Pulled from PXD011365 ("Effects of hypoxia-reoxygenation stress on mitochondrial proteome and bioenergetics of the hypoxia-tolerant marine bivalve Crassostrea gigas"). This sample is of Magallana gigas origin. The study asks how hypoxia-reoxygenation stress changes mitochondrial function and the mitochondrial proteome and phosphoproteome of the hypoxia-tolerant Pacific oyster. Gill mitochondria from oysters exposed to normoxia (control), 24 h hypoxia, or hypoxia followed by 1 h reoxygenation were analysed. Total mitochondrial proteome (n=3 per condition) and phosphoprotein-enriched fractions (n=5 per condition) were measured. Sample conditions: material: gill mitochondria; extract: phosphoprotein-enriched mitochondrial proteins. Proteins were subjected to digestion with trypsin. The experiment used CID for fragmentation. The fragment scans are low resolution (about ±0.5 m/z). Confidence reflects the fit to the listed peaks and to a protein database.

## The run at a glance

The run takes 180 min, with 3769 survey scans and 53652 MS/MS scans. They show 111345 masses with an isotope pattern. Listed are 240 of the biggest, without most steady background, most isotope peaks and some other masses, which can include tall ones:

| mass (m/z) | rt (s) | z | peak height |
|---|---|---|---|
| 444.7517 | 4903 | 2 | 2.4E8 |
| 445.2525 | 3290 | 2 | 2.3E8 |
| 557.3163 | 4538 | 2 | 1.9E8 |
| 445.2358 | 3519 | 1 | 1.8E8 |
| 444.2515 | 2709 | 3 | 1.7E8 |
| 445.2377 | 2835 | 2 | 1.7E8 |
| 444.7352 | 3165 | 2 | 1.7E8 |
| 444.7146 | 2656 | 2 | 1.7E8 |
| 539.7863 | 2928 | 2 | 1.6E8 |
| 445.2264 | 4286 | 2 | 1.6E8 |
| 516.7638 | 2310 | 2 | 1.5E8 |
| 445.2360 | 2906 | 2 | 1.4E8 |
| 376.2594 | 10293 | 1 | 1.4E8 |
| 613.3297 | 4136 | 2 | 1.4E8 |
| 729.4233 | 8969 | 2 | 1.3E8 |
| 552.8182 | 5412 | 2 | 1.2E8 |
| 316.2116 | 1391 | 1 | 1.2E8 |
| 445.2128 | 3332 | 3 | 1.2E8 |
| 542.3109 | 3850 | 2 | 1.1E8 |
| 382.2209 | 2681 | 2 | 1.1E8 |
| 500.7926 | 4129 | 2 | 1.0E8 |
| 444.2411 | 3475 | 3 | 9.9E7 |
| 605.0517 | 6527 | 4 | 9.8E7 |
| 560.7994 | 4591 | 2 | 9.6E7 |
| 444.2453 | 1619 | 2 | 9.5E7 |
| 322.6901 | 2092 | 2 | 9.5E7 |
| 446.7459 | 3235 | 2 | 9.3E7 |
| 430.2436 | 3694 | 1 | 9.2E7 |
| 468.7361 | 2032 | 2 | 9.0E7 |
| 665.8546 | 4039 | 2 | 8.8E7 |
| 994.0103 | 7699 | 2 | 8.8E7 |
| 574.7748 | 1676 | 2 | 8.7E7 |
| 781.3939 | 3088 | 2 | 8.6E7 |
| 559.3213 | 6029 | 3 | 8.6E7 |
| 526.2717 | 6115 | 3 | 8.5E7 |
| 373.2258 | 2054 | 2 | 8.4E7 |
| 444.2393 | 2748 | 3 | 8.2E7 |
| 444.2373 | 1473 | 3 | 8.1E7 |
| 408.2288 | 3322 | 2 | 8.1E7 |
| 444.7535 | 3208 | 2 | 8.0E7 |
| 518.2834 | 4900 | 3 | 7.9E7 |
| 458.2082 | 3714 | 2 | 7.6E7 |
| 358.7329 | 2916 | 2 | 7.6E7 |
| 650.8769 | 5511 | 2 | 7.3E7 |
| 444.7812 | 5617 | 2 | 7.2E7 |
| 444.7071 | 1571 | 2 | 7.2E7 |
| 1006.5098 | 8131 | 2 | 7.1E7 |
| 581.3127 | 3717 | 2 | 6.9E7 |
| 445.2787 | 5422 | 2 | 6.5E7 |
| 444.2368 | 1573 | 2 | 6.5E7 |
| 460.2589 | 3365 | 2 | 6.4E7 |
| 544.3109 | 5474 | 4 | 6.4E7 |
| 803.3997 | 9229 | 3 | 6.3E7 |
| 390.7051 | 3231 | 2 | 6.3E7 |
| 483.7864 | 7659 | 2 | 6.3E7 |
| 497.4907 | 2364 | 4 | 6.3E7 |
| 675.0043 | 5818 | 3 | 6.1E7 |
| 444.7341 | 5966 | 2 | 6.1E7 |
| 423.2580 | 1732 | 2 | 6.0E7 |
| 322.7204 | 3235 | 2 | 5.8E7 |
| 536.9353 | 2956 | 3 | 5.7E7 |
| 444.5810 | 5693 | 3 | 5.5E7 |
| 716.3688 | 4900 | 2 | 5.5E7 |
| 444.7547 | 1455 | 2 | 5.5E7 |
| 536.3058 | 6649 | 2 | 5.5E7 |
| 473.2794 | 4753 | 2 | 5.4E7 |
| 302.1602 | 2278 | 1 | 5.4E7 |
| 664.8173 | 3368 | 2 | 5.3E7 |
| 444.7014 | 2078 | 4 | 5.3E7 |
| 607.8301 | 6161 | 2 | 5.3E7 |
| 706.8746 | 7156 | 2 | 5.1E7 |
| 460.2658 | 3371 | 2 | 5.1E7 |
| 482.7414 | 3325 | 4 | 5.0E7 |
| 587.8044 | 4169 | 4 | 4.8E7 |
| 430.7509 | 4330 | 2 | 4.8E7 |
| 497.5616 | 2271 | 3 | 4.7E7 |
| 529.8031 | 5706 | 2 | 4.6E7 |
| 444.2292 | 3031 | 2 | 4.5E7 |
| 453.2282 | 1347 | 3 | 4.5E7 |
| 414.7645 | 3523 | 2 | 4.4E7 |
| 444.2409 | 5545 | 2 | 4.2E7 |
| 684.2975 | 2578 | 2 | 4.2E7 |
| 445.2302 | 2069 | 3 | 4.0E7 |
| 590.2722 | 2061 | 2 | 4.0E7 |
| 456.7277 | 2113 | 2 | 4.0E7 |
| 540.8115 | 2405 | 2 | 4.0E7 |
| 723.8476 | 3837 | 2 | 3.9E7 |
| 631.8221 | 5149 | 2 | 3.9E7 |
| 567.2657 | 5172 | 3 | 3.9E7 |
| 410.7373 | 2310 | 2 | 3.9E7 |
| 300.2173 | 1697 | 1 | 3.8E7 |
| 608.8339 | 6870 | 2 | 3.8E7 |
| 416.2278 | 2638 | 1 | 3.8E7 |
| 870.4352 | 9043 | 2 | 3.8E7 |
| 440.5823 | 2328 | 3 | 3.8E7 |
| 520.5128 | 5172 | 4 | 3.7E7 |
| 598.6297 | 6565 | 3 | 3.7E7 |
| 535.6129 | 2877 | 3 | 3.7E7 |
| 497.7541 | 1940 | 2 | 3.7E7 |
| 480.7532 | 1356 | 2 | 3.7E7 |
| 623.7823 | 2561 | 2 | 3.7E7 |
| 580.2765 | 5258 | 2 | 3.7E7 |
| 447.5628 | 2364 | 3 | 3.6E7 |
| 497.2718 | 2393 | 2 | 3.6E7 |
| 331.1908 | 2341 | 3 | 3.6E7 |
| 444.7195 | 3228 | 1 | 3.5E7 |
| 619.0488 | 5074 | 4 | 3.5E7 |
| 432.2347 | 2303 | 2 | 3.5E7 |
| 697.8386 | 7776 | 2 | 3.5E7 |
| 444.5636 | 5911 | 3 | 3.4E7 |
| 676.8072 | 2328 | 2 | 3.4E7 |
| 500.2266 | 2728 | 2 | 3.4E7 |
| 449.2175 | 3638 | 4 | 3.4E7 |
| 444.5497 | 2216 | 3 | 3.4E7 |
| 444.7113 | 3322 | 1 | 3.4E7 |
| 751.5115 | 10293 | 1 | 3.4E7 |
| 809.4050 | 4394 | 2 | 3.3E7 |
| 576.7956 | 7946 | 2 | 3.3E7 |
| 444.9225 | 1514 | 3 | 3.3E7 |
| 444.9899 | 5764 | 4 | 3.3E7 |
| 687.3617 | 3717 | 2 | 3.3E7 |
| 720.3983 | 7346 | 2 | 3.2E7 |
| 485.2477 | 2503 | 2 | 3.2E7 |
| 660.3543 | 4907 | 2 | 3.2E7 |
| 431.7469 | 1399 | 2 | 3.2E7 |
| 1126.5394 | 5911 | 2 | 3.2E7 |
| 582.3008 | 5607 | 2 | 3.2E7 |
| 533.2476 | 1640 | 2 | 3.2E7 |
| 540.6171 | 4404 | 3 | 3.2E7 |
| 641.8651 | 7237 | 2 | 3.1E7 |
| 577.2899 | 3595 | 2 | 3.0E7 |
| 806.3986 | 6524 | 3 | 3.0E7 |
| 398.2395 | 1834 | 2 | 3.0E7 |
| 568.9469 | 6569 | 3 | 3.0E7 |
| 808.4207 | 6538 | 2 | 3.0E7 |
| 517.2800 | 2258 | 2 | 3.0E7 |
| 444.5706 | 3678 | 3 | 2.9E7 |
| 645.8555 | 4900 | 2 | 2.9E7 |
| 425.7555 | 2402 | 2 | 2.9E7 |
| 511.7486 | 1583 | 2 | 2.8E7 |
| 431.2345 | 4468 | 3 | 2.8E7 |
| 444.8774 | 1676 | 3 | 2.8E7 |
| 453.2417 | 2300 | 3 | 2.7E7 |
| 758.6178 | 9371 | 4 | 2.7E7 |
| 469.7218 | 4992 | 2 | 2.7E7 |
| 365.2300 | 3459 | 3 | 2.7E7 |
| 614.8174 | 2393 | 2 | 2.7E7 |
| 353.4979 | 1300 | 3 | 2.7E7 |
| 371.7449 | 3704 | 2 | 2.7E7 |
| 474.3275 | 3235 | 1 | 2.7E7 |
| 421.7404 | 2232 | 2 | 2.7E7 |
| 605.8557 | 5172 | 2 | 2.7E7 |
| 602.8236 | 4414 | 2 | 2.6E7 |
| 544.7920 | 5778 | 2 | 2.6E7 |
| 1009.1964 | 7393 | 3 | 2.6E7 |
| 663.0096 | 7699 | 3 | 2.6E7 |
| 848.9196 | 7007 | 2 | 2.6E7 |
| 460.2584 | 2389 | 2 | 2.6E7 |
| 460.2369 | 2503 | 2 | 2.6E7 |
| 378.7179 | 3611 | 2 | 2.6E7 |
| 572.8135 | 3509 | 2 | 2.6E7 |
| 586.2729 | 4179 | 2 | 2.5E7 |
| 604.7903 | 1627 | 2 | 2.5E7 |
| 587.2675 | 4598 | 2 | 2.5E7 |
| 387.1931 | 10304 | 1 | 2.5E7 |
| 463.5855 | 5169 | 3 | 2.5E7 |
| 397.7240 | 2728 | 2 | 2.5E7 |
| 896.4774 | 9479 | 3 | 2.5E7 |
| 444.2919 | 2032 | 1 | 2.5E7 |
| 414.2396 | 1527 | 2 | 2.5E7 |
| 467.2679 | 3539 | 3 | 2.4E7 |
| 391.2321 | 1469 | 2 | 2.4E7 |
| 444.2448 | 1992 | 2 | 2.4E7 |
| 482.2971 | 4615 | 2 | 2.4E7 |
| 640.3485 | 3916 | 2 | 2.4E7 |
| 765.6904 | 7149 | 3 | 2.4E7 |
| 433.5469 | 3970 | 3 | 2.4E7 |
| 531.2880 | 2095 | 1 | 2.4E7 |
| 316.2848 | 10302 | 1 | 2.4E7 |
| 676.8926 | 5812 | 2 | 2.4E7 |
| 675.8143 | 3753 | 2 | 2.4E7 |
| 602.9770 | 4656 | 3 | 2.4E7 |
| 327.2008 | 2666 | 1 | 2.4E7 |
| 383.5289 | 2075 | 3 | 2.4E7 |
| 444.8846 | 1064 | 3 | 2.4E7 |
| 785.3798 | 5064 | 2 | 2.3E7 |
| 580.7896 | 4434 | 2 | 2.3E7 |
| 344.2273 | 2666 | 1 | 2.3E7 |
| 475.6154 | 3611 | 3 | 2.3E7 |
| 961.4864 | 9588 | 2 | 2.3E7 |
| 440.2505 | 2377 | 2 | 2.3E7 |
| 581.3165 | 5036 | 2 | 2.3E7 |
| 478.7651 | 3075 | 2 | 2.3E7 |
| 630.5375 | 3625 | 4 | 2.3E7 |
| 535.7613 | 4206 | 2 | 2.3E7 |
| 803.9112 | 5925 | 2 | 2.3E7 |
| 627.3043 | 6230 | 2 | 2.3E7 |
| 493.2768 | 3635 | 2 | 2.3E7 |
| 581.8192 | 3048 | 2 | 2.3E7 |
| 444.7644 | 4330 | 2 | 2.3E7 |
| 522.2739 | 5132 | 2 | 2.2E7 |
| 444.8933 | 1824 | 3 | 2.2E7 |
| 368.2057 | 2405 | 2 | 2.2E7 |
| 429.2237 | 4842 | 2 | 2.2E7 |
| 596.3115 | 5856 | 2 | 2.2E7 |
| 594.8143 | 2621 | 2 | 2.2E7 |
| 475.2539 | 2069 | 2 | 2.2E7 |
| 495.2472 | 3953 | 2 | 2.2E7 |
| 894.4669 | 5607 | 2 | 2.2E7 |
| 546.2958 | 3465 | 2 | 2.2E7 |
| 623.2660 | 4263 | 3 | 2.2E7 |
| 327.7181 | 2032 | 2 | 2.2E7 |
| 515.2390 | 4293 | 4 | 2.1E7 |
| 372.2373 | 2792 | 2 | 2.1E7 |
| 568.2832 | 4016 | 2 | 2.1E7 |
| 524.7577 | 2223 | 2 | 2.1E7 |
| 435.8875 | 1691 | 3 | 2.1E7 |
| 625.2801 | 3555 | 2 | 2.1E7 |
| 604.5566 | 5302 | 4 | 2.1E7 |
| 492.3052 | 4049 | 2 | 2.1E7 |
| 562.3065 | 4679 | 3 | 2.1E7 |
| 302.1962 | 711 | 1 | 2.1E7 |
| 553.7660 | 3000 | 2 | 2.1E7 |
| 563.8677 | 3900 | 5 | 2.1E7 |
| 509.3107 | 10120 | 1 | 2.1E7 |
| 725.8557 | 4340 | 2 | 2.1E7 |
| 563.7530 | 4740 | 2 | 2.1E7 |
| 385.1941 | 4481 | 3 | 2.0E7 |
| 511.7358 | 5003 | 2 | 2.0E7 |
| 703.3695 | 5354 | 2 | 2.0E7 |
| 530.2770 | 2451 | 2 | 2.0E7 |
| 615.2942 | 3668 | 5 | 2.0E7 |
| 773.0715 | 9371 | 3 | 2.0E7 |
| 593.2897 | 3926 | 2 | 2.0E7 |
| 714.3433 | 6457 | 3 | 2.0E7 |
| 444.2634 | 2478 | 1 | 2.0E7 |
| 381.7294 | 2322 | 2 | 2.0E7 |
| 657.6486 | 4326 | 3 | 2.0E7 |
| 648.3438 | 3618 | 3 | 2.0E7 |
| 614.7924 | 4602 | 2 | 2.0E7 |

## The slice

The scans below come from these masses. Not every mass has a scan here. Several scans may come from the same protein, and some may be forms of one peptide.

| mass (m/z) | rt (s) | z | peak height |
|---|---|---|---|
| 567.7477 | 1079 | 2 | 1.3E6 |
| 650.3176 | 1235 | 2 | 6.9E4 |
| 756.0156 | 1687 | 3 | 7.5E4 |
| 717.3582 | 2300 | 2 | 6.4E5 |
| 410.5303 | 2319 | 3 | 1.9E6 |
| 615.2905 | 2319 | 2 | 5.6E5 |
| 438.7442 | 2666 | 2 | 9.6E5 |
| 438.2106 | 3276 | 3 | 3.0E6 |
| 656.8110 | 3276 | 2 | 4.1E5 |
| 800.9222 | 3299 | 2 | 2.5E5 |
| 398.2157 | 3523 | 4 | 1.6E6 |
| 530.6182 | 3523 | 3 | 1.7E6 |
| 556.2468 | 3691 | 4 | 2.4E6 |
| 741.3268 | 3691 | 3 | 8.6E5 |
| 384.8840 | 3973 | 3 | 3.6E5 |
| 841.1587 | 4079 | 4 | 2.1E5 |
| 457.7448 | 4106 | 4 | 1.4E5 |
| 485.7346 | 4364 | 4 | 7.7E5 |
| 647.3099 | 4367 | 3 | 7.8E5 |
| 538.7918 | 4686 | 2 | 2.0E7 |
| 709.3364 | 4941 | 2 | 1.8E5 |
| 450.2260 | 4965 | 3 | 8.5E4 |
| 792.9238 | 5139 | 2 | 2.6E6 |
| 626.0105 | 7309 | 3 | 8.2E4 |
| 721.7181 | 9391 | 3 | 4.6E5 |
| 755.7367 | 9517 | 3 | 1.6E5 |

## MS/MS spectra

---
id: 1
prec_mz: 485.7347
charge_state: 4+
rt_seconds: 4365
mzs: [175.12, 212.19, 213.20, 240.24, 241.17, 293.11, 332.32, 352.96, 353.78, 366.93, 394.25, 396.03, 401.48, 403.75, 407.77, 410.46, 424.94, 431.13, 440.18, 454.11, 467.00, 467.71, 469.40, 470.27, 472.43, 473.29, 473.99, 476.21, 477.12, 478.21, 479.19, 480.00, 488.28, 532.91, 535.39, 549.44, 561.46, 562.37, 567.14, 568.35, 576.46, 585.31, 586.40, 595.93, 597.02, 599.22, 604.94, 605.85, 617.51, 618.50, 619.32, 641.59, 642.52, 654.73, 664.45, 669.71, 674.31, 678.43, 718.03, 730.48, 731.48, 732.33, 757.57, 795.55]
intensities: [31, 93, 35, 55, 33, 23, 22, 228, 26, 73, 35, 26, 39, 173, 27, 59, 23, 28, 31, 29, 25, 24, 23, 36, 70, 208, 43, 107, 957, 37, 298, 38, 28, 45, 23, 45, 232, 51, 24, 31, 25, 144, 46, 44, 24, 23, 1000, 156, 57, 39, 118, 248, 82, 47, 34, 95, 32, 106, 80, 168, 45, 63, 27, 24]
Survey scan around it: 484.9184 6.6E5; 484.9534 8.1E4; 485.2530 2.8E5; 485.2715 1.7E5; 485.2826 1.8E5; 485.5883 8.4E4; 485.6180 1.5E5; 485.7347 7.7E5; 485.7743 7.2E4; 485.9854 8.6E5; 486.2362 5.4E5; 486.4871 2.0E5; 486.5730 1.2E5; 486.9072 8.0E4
Assignment: KTEEPFSGNYLNHFEK (secure, 99%)
Source protein: Peptide-methionine (R)-S-oxide reductase (CGI_10023132, K1RFH8, Magallana gigas)
Ions assigned: {"y10++": 604.94, "y9++": 561.46, "y10+++": 403.75, "b5": 585.31, "y11++": 678.43, "b2-H2O or y3++": 212.19, "b6": 732.33, "b5 13C": 586.40, "y5": 674.31, "b4": 488.28}

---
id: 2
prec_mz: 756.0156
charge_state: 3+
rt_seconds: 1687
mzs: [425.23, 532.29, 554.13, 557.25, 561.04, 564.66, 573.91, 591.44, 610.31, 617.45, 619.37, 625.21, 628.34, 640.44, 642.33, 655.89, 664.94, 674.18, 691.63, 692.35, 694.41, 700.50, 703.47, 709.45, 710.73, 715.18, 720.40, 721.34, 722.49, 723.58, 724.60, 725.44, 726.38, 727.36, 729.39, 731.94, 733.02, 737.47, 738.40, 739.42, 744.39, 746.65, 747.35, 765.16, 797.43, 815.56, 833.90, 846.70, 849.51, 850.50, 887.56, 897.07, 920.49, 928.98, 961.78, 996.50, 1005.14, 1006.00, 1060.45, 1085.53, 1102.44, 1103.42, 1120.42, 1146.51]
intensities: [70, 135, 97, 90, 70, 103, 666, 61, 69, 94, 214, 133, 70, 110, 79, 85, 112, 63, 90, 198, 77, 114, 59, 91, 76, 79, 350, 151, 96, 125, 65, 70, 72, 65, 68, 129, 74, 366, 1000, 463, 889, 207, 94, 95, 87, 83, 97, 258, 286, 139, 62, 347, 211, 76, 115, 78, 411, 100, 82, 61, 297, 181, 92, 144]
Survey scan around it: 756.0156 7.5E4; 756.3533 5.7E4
Assignment: EQSETSENKSPEAETSGTINK (secure, 99%)
Source protein: VWFA domain-containing protein (A0A8W8N857, Magallana gigas)
Ions assigned: {"y14++": 738.40, "y11++": 573.91, "y19++": 1005.14, "y7": 720.40, "y17++": 897.07, "b10-H2O": 1102.44, "y8": 849.51, "y16++": 846.70, "y6": 619.37, "y9": 920.49, "b10-H2O 13C": 1103.42, "y7 13C": 721.34, "y11": 1146.51, "y8 13C": 850.50, "y5": 532.29, "y18++": 961.78, "b13-H2O++": 700.50, "y12++": 617.45, "b10": 1120.42, "b13++": 709.45, "b5-H2O": 557.25, "b15-H2O++": 815.56, "b20++": 1060.45, "b10++": 561.04, "y8++": 425.23, "y14-H2O++": 729.39, "y7-NH3": 703.47}

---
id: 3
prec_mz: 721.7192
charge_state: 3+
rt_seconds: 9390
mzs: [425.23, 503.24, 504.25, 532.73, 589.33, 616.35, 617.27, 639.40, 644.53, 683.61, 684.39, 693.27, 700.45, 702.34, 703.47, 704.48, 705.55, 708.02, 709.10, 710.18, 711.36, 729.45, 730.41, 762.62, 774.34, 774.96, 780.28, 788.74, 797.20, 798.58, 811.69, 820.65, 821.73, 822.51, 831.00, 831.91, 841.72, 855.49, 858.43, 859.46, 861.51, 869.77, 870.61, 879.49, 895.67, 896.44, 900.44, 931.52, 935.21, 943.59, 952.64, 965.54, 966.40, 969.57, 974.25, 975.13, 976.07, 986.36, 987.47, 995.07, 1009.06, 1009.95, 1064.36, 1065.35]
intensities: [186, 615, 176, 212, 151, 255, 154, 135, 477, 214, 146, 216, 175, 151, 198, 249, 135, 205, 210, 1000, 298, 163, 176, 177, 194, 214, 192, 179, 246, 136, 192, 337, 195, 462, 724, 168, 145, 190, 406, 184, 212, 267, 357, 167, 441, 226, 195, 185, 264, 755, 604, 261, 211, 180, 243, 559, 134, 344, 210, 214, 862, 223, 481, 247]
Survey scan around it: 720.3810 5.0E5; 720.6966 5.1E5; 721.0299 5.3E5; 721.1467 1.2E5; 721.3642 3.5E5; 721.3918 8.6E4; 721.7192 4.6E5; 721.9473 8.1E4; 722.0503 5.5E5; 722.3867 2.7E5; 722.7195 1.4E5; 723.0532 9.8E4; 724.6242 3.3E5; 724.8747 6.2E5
Assignment: YNFVDASPAVIQELLNEIK (secure, 99%)
Source protein: UspA domain-containing protein (A0A8W8MRT0, Magallana gigas)
Ions assigned: {"b6": 710.18, "b18++": 1009.06, "y17++": 943.59, "b15++": 831.00, "y4": 503.24, "b17++": 952.64, "b10": 1064.36, "b12-H2O++": 644.53, "y7": 858.43, "y8": 986.36, "y15++": 820.65, "b6 13C": 711.36, "y5": 616.35, "b10 13C": 1065.35, "b7": 797.20, "b10++": 532.73, "y8 13C": 987.47, "b14++": 774.34, "b7-NH3": 780.28, "b3": 425.23, "y7 13C": 859.46, "y4 13C": 504.25, "y6": 729.45, "b11++": 589.33}

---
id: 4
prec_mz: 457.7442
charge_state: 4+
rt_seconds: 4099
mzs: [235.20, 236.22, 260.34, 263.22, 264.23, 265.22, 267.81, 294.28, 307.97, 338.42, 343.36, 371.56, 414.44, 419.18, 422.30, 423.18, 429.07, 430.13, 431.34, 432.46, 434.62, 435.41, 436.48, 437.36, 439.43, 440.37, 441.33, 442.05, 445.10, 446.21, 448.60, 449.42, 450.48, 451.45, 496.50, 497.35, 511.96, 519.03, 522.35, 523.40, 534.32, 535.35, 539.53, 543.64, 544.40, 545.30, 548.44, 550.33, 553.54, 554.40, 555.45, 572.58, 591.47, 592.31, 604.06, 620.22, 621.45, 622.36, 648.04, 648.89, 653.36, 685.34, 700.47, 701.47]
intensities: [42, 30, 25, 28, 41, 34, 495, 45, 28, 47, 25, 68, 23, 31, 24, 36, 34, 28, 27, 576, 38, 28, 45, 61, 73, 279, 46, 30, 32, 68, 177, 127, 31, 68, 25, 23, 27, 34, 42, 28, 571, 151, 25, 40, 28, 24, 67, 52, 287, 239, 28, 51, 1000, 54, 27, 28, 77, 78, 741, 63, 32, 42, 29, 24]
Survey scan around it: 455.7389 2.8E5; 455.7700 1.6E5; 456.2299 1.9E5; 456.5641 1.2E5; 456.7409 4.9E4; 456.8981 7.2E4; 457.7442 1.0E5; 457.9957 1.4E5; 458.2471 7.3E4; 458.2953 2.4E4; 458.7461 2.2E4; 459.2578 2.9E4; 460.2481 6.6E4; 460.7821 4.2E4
Assignment: KEDRPPTDEIIPVYR (probable, 90%)
Source protein: Golgi resident protein GCP60 (A0A8W8HQQ9, Magallana gigas)
Ions assigned: {"b10++": 591.47, "b11++": 648.04, "b11+++": 432.46, "y4": 534.32, "y4++": 267.81, "y9++": 553.54, "y4 13C": 535.35, "y3": 437.36}

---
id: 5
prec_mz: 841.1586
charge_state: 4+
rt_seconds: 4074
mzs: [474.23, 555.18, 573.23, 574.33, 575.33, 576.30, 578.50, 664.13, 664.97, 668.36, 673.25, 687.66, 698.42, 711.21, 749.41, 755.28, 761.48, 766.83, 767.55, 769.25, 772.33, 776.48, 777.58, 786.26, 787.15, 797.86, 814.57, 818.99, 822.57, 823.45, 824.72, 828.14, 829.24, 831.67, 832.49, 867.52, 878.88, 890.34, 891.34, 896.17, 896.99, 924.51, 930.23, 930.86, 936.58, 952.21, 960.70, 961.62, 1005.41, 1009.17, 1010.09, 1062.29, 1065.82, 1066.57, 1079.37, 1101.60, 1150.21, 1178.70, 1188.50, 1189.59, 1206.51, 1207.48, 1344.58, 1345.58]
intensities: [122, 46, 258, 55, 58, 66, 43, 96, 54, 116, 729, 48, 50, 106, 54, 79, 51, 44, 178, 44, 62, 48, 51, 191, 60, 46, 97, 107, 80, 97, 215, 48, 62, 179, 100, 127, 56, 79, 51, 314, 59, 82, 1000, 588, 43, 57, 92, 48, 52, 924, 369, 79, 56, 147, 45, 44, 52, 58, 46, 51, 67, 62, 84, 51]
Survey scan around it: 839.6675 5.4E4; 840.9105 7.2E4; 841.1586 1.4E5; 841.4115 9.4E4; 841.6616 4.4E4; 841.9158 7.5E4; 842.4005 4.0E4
Assignment: C[+57.0215]HSWPDPEVVHDIVRNGC[+57.0215]HFVAIGHPLGR (favoured, 75%)
Source protein: Uncharacterized protein C3orf59 (CGI_10028057, K1R4I7, Magallana gigas), if the peptide is right
Ions assigned: {"b8 or y18++": 1009.17, "b11++ or y18+++": 673.25, "y10": 1066.57, "b5": 668.36, "y13++": 711.21, "b11": 1344.58, "y17++": 952.21, "y7": 749.41}

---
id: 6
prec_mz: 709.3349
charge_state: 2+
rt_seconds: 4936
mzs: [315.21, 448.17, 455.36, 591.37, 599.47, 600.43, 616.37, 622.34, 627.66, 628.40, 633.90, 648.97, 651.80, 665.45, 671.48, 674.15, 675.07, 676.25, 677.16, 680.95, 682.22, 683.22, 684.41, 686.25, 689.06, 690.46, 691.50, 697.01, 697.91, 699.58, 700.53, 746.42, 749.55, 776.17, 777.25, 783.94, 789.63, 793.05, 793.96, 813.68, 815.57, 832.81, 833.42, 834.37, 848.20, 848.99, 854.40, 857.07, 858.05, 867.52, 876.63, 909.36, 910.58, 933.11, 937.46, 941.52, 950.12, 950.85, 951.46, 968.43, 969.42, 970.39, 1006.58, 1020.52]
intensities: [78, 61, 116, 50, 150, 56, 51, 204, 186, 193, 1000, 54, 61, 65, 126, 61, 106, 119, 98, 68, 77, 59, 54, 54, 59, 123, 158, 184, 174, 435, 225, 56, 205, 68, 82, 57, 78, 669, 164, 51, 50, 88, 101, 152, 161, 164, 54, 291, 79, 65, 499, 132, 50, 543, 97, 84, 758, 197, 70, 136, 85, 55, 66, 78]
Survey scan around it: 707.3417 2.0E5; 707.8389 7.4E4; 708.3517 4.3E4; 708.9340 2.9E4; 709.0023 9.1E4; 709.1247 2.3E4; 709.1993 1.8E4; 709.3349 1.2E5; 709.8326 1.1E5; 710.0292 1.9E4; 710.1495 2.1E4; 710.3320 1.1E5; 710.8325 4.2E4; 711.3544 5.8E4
Assignment: no confident match

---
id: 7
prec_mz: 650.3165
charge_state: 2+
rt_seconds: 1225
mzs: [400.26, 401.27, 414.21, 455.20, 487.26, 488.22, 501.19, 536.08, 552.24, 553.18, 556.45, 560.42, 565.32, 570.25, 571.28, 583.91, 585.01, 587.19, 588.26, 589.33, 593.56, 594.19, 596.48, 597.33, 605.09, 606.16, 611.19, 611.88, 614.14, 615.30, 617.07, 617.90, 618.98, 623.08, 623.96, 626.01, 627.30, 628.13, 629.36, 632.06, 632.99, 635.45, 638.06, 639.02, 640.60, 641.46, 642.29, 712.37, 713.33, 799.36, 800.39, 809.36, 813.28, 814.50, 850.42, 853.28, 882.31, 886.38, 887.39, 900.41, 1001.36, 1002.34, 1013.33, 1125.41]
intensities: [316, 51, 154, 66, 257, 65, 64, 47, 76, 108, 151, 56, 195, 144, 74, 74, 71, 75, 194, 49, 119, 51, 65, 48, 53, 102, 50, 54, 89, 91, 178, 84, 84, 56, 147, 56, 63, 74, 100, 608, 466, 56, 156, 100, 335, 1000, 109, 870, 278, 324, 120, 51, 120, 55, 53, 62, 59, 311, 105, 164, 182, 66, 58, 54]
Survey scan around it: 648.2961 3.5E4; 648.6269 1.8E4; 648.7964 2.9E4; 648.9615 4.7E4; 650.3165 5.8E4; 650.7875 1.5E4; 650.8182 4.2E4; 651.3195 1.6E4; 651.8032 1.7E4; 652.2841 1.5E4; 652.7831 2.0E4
Assignment: LGQDSSPQSPQR (secure, 99%)
Source protein: Active breakpoint cluster region-related protein (A0A8W8K3P3, Magallana gigas)
Ions assigned: {"prec-H2O++": 641.46, "y6": 712.37, "y7": 799.36, "y3": 400.26, "y8": 886.38, "y6 13C": 713.33, "y4": 487.26, "y10++": 565.32, "b6": 588.26, "y9": 1001.36, "b9": 900.41, "b4": 414.21, "y10-H2O++": 556.45, "b6-H2O": 570.25, "b8": 813.28, "y7 13C": 800.39, "y8 13C": 887.39, "y5": 615.30, "y9 13C": 1002.34, "y4 13C": 488.22, "b5": 501.19, "b9-H2O": 882.31, "b11": 1125.41, "y3 13C": 401.27, "b6 13C": 589.33}

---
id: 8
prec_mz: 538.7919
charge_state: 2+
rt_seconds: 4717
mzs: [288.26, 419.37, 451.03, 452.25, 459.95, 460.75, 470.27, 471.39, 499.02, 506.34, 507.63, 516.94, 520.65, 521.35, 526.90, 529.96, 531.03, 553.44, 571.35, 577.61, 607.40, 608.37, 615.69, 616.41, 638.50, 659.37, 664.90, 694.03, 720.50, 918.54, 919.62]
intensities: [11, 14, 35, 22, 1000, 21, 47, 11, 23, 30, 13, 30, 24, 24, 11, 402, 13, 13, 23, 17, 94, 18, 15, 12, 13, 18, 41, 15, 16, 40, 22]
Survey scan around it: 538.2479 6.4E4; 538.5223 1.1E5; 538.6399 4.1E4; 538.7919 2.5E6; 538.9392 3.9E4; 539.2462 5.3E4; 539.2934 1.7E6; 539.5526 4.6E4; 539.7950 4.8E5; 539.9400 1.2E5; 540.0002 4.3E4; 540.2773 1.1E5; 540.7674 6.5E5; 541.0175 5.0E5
Assignment: GTPTLTSMLR (secure, 99%)
Source protein: Uncharacterized protein (CGI_10024352, K1PZT9, Magallana gigas)
Ions assigned: {"y8++": 459.95, "prec-H2O++": 529.96, "y5": 607.40, "b5": 470.27, "y8": 918.54, "y4": 506.34, "b6": 571.35, "y8 13C": 919.62, "y5 13C": 608.37, "y2": 288.26, "b5 13C": 471.39}

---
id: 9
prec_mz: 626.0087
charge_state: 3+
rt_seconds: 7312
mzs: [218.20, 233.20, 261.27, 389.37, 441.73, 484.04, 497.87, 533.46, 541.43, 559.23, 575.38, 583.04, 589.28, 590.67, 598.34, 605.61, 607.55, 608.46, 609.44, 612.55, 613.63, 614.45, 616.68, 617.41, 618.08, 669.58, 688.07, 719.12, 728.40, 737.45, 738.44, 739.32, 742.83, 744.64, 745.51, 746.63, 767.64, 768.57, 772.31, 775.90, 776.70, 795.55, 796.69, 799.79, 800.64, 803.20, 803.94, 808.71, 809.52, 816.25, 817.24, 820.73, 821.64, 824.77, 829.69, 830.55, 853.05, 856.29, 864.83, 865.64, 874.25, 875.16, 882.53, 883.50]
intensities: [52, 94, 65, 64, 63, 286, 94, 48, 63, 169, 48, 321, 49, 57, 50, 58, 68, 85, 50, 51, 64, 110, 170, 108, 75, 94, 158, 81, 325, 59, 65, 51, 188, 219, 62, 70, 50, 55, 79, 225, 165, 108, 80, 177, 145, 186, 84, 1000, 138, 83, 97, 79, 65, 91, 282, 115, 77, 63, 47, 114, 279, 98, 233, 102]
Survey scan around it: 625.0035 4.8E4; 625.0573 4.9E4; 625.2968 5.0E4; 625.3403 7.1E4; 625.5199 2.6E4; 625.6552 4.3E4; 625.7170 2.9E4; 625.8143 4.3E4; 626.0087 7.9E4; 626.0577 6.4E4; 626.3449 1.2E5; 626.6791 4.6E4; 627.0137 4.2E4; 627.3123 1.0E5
Assignment: FIQIIHEISGYESLVK (secure, 99%)
Source protein: VWFA domain-containing protein (A0A8W8N857, Magallana gigas)
Ions assigned: {"y14++": 808.71, "y8": 882.53, "y13++": 744.64, "y12++": 688.07, "b15++": 865.64, "y7": 795.55, "y8 13C": 883.50, "b8++": 497.87, "a2": 233.20, "b14++": 816.25, "b2": 261.27, "y6": 738.44, "b9++": 541.43, "b5-NH3": 598.34, "y5": 575.38}

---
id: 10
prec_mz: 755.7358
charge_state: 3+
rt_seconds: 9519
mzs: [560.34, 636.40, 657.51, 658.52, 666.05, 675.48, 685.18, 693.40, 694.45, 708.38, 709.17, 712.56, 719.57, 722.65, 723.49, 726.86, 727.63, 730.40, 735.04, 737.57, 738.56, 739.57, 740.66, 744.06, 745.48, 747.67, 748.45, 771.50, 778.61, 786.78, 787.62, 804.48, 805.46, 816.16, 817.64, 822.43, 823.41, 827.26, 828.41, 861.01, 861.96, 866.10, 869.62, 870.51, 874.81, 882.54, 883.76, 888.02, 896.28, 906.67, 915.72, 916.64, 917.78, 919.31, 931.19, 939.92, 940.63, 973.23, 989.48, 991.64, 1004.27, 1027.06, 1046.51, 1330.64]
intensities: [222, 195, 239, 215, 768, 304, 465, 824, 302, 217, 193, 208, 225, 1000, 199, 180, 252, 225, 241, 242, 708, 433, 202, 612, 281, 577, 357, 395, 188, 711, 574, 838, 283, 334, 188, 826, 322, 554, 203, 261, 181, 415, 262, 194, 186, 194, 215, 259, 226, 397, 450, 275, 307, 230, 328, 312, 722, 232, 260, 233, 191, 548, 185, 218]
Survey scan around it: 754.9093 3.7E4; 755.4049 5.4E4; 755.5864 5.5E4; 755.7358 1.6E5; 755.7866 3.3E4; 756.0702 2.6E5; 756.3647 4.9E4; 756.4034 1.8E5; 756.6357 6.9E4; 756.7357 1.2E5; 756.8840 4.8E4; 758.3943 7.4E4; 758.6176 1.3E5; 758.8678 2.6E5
Assignment: SSLVSALLGEMNKLEGTVNFR (secure, 99%)
Source protein: ABC-type glutathione-S-conjugate transporter (A0A8W8KKZ6, Magallana gigas)
Ions assigned: {"b14++": 722.65, "y14++": 804.48, "y7": 822.43, "y6": 693.40, "b13++": 666.05, "b15++": 786.78, "b18++": 915.72, "b17++": 866.10, "b8": 771.50, "y7 13C": 823.41, "y17++": 939.92, "y6 13C": 694.45, "y15++": 861.01, "y18++": 989.48, "y12++": 719.57, "b13": 1330.64, "y5": 636.40, "y20+++": 726.86}

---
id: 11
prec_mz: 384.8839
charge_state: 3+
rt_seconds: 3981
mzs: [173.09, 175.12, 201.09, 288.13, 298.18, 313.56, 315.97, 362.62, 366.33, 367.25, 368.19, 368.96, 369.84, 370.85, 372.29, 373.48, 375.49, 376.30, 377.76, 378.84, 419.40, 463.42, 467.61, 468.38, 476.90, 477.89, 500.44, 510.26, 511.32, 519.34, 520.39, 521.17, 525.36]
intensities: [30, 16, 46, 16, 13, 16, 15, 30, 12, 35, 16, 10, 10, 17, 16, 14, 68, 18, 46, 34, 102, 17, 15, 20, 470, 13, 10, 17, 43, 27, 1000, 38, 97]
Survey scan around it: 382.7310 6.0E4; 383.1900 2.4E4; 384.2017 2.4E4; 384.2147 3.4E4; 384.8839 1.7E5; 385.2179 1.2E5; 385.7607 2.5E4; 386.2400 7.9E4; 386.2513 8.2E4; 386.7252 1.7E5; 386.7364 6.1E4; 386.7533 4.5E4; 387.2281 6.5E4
Assignment: ISDLGLHELR (secure, 99%)
Source protein: ABC-type glutathione-S-conjugate transporter (A0A8W8KKZ6, Magallana gigas)
Ions assigned: {"y9++": 520.39, "y8++": 476.90, "y7++": 419.40, "b2": 201.09, "y9-H2O++": 511.32, "y6++": 362.62, "a2": 173.09}

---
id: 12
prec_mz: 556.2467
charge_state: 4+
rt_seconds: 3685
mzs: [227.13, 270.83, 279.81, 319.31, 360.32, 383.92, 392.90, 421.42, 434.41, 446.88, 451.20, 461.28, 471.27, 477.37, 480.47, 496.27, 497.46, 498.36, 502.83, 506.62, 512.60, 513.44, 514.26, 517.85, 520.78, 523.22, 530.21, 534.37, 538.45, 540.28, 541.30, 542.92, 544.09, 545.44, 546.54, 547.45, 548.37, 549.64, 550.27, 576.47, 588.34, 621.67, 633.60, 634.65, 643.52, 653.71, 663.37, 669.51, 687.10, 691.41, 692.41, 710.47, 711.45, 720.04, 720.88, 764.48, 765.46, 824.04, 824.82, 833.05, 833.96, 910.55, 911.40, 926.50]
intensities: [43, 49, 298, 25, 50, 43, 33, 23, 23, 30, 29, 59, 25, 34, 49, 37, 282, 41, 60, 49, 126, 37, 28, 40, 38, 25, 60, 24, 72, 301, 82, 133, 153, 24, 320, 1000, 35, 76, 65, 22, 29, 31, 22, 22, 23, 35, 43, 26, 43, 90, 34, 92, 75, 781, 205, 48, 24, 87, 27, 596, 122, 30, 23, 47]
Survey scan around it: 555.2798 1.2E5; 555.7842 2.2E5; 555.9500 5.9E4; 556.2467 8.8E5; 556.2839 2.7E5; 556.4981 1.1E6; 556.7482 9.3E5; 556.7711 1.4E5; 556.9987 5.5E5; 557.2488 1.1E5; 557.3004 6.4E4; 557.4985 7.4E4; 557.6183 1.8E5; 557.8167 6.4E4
Assignment: NC[+57.0215]DAHLGHVFDDGPEPTGQR (secure, 99%)
Source protein: Peptide-methionine (R)-S-oxide reductase (CGI_10023132, K1RFH8, Magallana gigas)
Ions assigned: {"b13++": 720.04, "b15++": 833.05, "y5++": 279.81, "b14+++": 512.60, "b12++": 691.41, "b15-H2O++": 824.04, "y3": 360.32}

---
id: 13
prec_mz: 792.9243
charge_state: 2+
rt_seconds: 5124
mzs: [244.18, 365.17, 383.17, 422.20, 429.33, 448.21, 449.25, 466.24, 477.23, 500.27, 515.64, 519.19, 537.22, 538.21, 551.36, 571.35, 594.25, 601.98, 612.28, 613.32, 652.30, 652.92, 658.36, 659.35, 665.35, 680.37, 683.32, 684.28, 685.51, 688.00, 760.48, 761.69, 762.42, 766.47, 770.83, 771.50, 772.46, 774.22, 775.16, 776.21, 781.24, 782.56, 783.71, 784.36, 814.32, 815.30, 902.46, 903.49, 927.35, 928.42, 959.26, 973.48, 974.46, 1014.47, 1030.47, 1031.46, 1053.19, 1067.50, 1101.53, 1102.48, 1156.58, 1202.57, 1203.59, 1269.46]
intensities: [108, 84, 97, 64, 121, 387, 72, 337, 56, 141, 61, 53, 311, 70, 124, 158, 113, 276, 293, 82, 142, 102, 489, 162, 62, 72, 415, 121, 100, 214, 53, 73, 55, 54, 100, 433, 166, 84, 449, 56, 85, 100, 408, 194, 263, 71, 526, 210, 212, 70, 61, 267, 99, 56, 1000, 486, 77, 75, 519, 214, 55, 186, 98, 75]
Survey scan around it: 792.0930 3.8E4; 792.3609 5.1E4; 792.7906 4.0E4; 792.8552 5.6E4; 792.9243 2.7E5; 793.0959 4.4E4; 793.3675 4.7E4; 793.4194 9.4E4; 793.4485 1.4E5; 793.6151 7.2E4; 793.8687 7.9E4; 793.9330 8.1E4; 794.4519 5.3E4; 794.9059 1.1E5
Assignment: [-17.0265]-QVATTAGAMLSAAGKPK (secure, 99%)
Source protein: Uncharacterized protein (CGI_10024352, K1PZT9, Magallana gigas)
Ions assigned: {"y11": 1030.47, "y9": 902.46, "y12": 1101.53, "y7": 658.36, "y11 13C": 1031.46, "y8": 771.50, "b8": 683.32, "prec-H2O++": 783.71, "b5-H2O": 466.24, "b6-H2O": 537.22, "b7": 612.28, "y13++": 601.98, "y10": 973.48, "b9": 814.32, "y15++": 688.00, "y12 13C": 1102.48, "b10": 927.35, "y9 13C": 903.49, "y13": 1202.57, "y8 13C": 772.46, "y7 13C": 659.35, "y6": 571.35, "y14++": 652.30, "y5": 500.27, "y12++": 551.36, "y4": 429.33, "b8 13C": 684.28, "b7-H2O": 594.25, "y2": 244.18, "y10 13C": 974.46, "y13 13C": 1203.59, "b4": 383.17, "b4-H2O": 365.17, "b7 13C": 613.32, "b12-H2O": 1067.50, "b9 13C": 815.30, "b10 13C": 928.42, "b8-H2O": 665.35, "y11++": 515.64, "b11": 1014.47, "b13": 1156.58}

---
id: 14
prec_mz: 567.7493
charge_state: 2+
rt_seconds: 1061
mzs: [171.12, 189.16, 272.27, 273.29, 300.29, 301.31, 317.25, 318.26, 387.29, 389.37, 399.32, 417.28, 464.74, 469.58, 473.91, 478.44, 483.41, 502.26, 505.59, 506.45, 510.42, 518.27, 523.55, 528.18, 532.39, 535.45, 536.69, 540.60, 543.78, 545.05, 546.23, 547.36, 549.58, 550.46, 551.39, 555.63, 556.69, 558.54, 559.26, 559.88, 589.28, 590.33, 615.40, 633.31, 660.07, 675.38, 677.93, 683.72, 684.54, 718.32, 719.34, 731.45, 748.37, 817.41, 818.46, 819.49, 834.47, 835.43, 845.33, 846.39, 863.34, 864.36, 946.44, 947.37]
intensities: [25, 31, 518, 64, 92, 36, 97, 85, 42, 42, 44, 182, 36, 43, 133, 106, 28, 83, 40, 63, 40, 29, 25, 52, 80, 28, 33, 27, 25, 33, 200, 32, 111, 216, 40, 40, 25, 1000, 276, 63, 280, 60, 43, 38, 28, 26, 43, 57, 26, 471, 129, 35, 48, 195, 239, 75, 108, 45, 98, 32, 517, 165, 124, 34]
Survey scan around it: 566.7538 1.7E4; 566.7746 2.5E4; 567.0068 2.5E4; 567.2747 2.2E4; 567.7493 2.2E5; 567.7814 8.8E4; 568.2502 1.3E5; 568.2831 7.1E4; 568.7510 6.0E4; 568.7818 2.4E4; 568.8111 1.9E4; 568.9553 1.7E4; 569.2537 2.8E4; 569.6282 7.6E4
Assignment: STEVESDDPR (secure, 99%)
Source protein: Peptide-methionine (R)-S-oxide reductase (CGI_10023132, K1RFH8, Magallana gigas)
Ions assigned: {"prec-H2O++": 558.54, "y2": 272.27, "b8": 863.34, "y6": 718.32, "y5": 589.28, "b5": 546.23, "y7": 817.41, "b4": 417.28, "b8 13C": 864.36, "y8++": 473.91, "y6 13C": 719.34, "y8": 946.44, "b8-H2O": 845.33, "b3-H2O": 300.29, "y4": 502.26, "y5 13C": 590.33, "b5-H2O": 528.18, "b7": 748.37, "b4-H2O": 399.32, "y3": 387.29, "b6": 633.31, "y8 13C": 947.37, "b8-H2O 13C": 846.39, "b5 13C": 547.36, "b2": 189.16, "a5": 518.27, "b2-H2O": 171.12}

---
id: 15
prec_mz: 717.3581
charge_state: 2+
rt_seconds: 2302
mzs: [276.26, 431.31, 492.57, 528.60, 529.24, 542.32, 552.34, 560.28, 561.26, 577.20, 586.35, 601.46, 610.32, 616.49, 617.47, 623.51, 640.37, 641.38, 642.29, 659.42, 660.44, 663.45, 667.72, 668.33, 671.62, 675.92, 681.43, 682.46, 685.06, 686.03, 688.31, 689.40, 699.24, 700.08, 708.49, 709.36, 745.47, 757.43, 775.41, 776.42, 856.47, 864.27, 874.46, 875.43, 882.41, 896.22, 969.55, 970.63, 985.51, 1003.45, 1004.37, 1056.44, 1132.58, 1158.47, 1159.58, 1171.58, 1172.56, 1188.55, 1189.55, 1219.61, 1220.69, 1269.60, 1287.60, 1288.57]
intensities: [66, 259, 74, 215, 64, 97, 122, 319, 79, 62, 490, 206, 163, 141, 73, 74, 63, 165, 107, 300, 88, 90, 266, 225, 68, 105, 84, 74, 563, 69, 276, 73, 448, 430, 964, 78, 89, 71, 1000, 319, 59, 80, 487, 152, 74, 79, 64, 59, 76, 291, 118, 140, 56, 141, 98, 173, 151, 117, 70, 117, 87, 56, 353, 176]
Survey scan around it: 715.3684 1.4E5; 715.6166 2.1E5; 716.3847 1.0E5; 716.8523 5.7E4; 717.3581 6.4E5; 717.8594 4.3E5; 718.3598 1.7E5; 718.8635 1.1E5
Assignment: LTSEEVSQEGQVK (secure, 99%)
Source protein: ABC-type glutathione-S-conjugate transporter (A0A8W8KKZ6, Magallana gigas)
Ions assigned: {"y7": 775.41, "prec-H2O++": 708.49, "y8": 874.46, "b12": 1287.60, "y5 or b5": 560.28, "y7 13C": 776.42, "b6": 659.42, "b9 or y9": 1003.45, "y6": 688.31, "y4 or b4": 431.31, "y11-H2O++": 601.46, "b12 13C": 1288.57, "b11-NH3": 1171.58, "b6-H2O": 641.38, "y11++": 610.32, "y8 13C": 875.43, "b11-NH3 13C": 1172.56, "b11": 1188.55, "y11": 1219.61, "y5-H2O or b5-H2O": 542.32, "b6 13C": 660.44, "y11 13C": 1220.69, "y6 13C": 689.40, "y7-H2O": 757.43, "b11 13C": 1189.55, "b12-H2O": 1269.60, "y10": 1132.58}

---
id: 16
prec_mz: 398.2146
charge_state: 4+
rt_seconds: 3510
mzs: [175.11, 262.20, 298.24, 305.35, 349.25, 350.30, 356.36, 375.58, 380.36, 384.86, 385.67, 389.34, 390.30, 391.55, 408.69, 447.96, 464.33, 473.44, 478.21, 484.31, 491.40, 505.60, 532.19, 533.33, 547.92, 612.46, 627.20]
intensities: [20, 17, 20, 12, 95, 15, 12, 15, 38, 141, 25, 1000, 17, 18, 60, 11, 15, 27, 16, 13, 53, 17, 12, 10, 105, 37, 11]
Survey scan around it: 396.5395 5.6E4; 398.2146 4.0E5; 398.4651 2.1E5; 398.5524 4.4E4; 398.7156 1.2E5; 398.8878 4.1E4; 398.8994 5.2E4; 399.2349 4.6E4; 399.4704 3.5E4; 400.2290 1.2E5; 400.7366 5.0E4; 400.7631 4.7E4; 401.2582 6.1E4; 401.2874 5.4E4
Assignment: EKEEELKILESSR (probable, 90%)
Source protein: Uncharacterized protein (CGI_10024352, K1PZT9, Magallana gigas)
Ions assigned: {"b9-H2O++": 547.92, "y3": 349.25, "b8-H2O++": 491.40, "b10-H2O++": 612.46, "y8++": 473.44, "y1": 175.11, "y3 13C": 350.30}

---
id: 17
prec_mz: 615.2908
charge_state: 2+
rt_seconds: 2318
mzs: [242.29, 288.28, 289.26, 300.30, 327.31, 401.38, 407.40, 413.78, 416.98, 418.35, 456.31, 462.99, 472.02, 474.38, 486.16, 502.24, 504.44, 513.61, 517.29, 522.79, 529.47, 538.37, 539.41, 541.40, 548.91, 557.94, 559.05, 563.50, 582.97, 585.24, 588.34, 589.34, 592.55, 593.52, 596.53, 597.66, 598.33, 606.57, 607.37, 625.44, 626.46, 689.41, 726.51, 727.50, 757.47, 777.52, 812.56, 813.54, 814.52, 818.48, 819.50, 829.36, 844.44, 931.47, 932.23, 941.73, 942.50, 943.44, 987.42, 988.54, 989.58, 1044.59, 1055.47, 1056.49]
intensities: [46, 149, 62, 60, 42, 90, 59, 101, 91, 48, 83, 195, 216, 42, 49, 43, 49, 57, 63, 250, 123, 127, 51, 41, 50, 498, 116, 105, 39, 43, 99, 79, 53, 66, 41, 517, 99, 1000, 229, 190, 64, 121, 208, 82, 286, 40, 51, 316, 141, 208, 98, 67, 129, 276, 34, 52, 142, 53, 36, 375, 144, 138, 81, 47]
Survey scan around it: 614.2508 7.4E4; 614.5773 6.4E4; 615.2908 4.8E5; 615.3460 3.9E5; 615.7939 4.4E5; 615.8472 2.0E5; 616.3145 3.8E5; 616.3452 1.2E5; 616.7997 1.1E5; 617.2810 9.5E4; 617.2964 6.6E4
Assignment: N[+0.9840]GDESTSHILR (secure, 98%)
Source protein: Peptide-methionine (R)-S-oxide reductase (CGI_10023132, K1RFH8, Magallana gigas)
Ions assigned: {"prec-H2O++": 606.57, "y10++": 557.94, "y7": 813.54, "y8++ or b9++": 472.02, "y6": 726.51, "y8-H2O++ or b9-H2O++": 462.99, "y5": 625.44, "y2": 288.28, "y8 or b9": 942.50, "y7 13C": 814.52, "y4": 538.37, "y9++": 529.47, "b6-NH3": 588.34, "y3": 401.38, "y6 13C": 727.50, "b10": 1055.47, "b8": 829.36, "y5 13C": 626.46, "y7++": 407.40, "y4 13C": 539.41, "b5-H2O": 486.16, "b10 13C": 1056.49}

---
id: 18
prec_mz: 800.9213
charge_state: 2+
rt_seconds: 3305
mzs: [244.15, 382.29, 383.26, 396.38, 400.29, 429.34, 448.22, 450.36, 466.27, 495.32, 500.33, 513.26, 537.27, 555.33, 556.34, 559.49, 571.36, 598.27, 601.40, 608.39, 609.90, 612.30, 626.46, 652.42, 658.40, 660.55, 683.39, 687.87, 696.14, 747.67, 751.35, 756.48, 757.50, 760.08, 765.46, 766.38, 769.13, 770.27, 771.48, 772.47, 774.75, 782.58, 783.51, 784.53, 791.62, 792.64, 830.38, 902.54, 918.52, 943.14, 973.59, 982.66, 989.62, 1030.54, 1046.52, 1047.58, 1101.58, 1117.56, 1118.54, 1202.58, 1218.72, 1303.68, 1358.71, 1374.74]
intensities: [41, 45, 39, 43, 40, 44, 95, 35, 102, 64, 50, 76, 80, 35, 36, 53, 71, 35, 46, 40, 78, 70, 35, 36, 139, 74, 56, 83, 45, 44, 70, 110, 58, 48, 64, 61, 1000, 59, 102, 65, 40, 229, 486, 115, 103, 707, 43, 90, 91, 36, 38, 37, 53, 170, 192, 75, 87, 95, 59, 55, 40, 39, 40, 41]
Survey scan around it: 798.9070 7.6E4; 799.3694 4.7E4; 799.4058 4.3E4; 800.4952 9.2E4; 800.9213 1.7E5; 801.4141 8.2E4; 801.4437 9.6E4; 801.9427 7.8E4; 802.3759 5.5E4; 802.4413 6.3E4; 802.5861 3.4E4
Compared with scan 13, this peptide measures about 15.99 Da heavier. Shared peaks include that scan's b7, b8, y2, y4, y5, y6, y7 and y8. Shifted by that mass: that scan's b9 to 830.38, b11 to 1030.54, y9 to 918.52, y10 to 989.62, y11 to 1046.52.
Assignment: [-17.0265]-QVATTAGAM[+15.9949]LSAAGKPK (secure, 99%)
Source protein: Uncharacterized protein (CGI_10024352, K1PZT9, Magallana gigas)
Ions assigned: {"y11": 1046.52, "b11": 1030.54, "y7": 658.40, "y8": 771.48, "b5-H2O": 466.27, "y12": 1117.56, "y9": 918.52, "b12": 1101.58, "b6-H2O": 537.27, "y13++": 609.90, "y11 13C": 1047.58, "y14++": 660.55, "y6": 571.36, "b7": 612.30, "y8 13C": 772.47, "y10++": 495.32, "y12 13C": 1118.54, "b8": 683.39, "y12++": 559.49, "y10": 989.62, "y5": 500.33, "y4": 429.34, "b9": 830.38, "y2": 244.15, "y13": 1218.72, "b6": 555.33}

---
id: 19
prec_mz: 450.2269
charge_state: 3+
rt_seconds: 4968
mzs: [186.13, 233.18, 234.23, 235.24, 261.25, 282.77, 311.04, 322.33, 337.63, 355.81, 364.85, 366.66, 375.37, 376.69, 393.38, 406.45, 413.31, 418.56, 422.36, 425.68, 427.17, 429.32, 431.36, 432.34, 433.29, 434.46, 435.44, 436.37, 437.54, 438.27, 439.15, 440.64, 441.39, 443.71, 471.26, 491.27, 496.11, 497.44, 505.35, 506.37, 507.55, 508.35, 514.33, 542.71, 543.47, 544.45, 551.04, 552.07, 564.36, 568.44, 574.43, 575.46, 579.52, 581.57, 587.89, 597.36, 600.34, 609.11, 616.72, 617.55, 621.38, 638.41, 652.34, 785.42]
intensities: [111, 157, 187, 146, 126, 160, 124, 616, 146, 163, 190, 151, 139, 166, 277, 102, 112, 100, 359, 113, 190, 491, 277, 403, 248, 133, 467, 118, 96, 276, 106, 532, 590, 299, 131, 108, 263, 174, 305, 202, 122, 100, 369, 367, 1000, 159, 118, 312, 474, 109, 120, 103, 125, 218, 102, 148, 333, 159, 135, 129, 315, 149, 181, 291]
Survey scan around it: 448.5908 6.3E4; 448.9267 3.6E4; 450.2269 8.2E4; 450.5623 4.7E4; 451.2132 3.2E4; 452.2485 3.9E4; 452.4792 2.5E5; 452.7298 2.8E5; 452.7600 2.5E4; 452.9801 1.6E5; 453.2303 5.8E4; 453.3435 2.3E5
Assignment: SHSAITMDAIFR (secure, 99%)
Source protein: VWFA domain-containing protein (A0A8W8N857, Magallana gigas)
Ions assigned: {"y2": 322.33, "y3": 435.44, "b10++": 514.33, "b8++": 422.36, "y5": 621.38, "b7++": 364.85, "y7++": 427.17, "y6++": 376.69, "b6": 597.36, "y3 13C": 436.37, "b11++": 587.89}

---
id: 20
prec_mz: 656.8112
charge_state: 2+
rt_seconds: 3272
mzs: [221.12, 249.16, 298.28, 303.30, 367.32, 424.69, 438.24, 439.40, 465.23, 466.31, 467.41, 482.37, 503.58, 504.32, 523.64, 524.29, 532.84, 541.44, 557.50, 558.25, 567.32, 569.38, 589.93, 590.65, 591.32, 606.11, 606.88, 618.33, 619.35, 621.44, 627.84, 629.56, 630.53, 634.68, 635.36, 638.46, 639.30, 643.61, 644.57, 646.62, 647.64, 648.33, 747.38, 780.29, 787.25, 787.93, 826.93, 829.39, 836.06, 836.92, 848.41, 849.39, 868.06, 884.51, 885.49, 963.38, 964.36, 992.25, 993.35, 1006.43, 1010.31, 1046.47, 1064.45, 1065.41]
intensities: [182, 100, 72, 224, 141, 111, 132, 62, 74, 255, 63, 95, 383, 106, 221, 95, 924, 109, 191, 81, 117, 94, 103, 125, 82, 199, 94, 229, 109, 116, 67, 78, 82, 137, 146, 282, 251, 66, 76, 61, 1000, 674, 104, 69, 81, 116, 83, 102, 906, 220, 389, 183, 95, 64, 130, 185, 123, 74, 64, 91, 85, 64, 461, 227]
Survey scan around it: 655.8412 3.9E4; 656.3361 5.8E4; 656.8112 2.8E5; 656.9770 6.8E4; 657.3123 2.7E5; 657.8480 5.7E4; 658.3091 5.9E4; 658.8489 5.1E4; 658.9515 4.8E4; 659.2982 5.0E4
Assignment: TFTDTEWEKR (secure, 99%)
Source protein: Peptide-methionine (R)-S-oxide reductase (CGI_10023132, K1RFH8, Magallana gigas)
Ions assigned: {"prec-H2O++": 647.64, "y8++": 532.84, "y8": 1064.45, "y6": 848.41, "y4": 618.33, "y8 13C": 1065.41, "y2": 303.30, "y7": 963.38, "y6 13C": 849.39, "a2": 221.12, "y7 13C": 964.36, "y6++": 424.69, "y4 13C": 619.35, "y5": 747.38, "b2": 249.16, "y7++": 482.37, "b8": 1010.31, "b4": 465.23, "b8-H2O": 992.25, "y8-H2O": 1046.47}

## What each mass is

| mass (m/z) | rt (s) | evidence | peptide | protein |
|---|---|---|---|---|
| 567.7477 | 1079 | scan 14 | STEVESDDPR | Peptide-methionine (R)-S-oxide reductase (K1RFH8) |
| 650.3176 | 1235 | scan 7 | LGQDSSPQSPQR | Active breakpoint cluster region-related protein (A0A8W8K3P3) |
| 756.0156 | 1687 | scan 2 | EQSETSENKSPEAETSGTINK | VWFA domain-containing protein (A0A8W8N857) |
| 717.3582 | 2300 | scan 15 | LTSEEVSQEGQVK | ABC-type glutathione-S-conjugate transporter (A0A8W8KKZ6) |
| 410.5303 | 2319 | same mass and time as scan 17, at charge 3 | N[+0.9840]GDESTSHILR | Peptide-methionine (R)-S-oxide reductase (K1RFH8) |
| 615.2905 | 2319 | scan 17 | N[+0.9840]GDESTSHILR | Peptide-methionine (R)-S-oxide reductase (K1RFH8) |
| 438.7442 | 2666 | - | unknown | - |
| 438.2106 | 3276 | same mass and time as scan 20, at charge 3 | TFTDTEWEKR | Peptide-methionine (R)-S-oxide reductase (K1RFH8) |
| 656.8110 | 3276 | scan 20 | TFTDTEWEKR | Peptide-methionine (R)-S-oxide reductase (K1RFH8) |
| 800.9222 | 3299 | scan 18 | [-17.0265]-QVATTAGAM[+15.9949]LSAAGKPK | Uncharacterized protein (K1PZT9) |
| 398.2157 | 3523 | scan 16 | EKEEELKILESSR | Uncharacterized protein (K1PZT9) |
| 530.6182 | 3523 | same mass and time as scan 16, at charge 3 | EKEEELKILESSR | Uncharacterized protein (K1PZT9) |
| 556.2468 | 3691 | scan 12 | NC[+57.0215]DAHLGHVFDDGPEPTGQR | Peptide-methionine (R)-S-oxide reductase (K1RFH8) |
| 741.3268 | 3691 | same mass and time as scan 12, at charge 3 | NC[+57.0215]DAHLGHVFDDGPEPTGQR | Peptide-methionine (R)-S-oxide reductase (K1RFH8) |
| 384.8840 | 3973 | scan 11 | ISDLGLHELR | ABC-type glutathione-S-conjugate transporter (A0A8W8KKZ6) |
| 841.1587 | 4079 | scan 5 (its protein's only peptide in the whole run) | C[+57.0215]HSWPDPEVVHDIVRNGC[+57.0215]HFVAIGHPLGR (uncertain) | Uncharacterized protein C3orf59 (K1R4I7), if the peptide is right (rests on one peptide) |
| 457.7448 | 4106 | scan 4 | KEDRPPTDEIIPVYR | Golgi resident protein GCP60 (A0A8W8HQQ9) |
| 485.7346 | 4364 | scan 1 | KTEEPFSGNYLNHFEK | Peptide-methionine (R)-S-oxide reductase (K1RFH8) |
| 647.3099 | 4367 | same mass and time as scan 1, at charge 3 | KTEEPFSGNYLNHFEK | Peptide-methionine (R)-S-oxide reductase (K1RFH8) |
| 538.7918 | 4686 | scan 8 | GTPTLTSMLR | Uncharacterized protein (K1PZT9) |
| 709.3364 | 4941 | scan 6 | unknown | - |
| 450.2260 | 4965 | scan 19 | SHSAITMDAIFR | VWFA domain-containing protein (A0A8W8N857) |
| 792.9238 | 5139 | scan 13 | [-17.0265]-QVATTAGAMLSAAGKPK | Uncharacterized protein (K1PZT9) |
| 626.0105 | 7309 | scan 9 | FIQIIHEISGYESLVK | VWFA domain-containing protein (A0A8W8N857) |
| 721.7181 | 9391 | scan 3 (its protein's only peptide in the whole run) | YNFVDASPAVIQELLNEIK | UspA domain-containing protein (A0A8W8MRT0) (rests on one peptide) |
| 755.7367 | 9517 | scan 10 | SSLVSALLGEMNKLEGTVNFR | ABC-type glutathione-S-conjugate transporter (A0A8W8KKZ6) |

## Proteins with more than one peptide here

- Scans 1, 12, 14, 17 and 20: 5 peptides of Peptide-methionine (R)-S-oxide reductase (CGI_10023132, K1RFH8, Magallana gigas). These scans cover residues 50-69, 82-97, 133-143 and 160-179 of its 194 residues.
- Scans 2, 9 and 19: 3 peptides of VWFA domain-containing protein (A0A8W8N857, Magallana gigas). These scans cover residues 35-46, 83-98 and 1086-1106 of its 1253 residues.
- Scans 8, 13, 16 and 18: 3 peptides of Uncharacterized protein (CGI_10024352, K1PZT9, Magallana gigas). These scans cover residues 5-21, 56-65 and 121-133 of its 136 residues.
- Scans 10, 11 and 15: 3 peptides of ABC-type glutathione-S-conjugate transporter (A0A8W8KKZ6, Magallana gigas). These scans cover residues 709-729, 970-982 and 1387-1396 of its 1652 residues.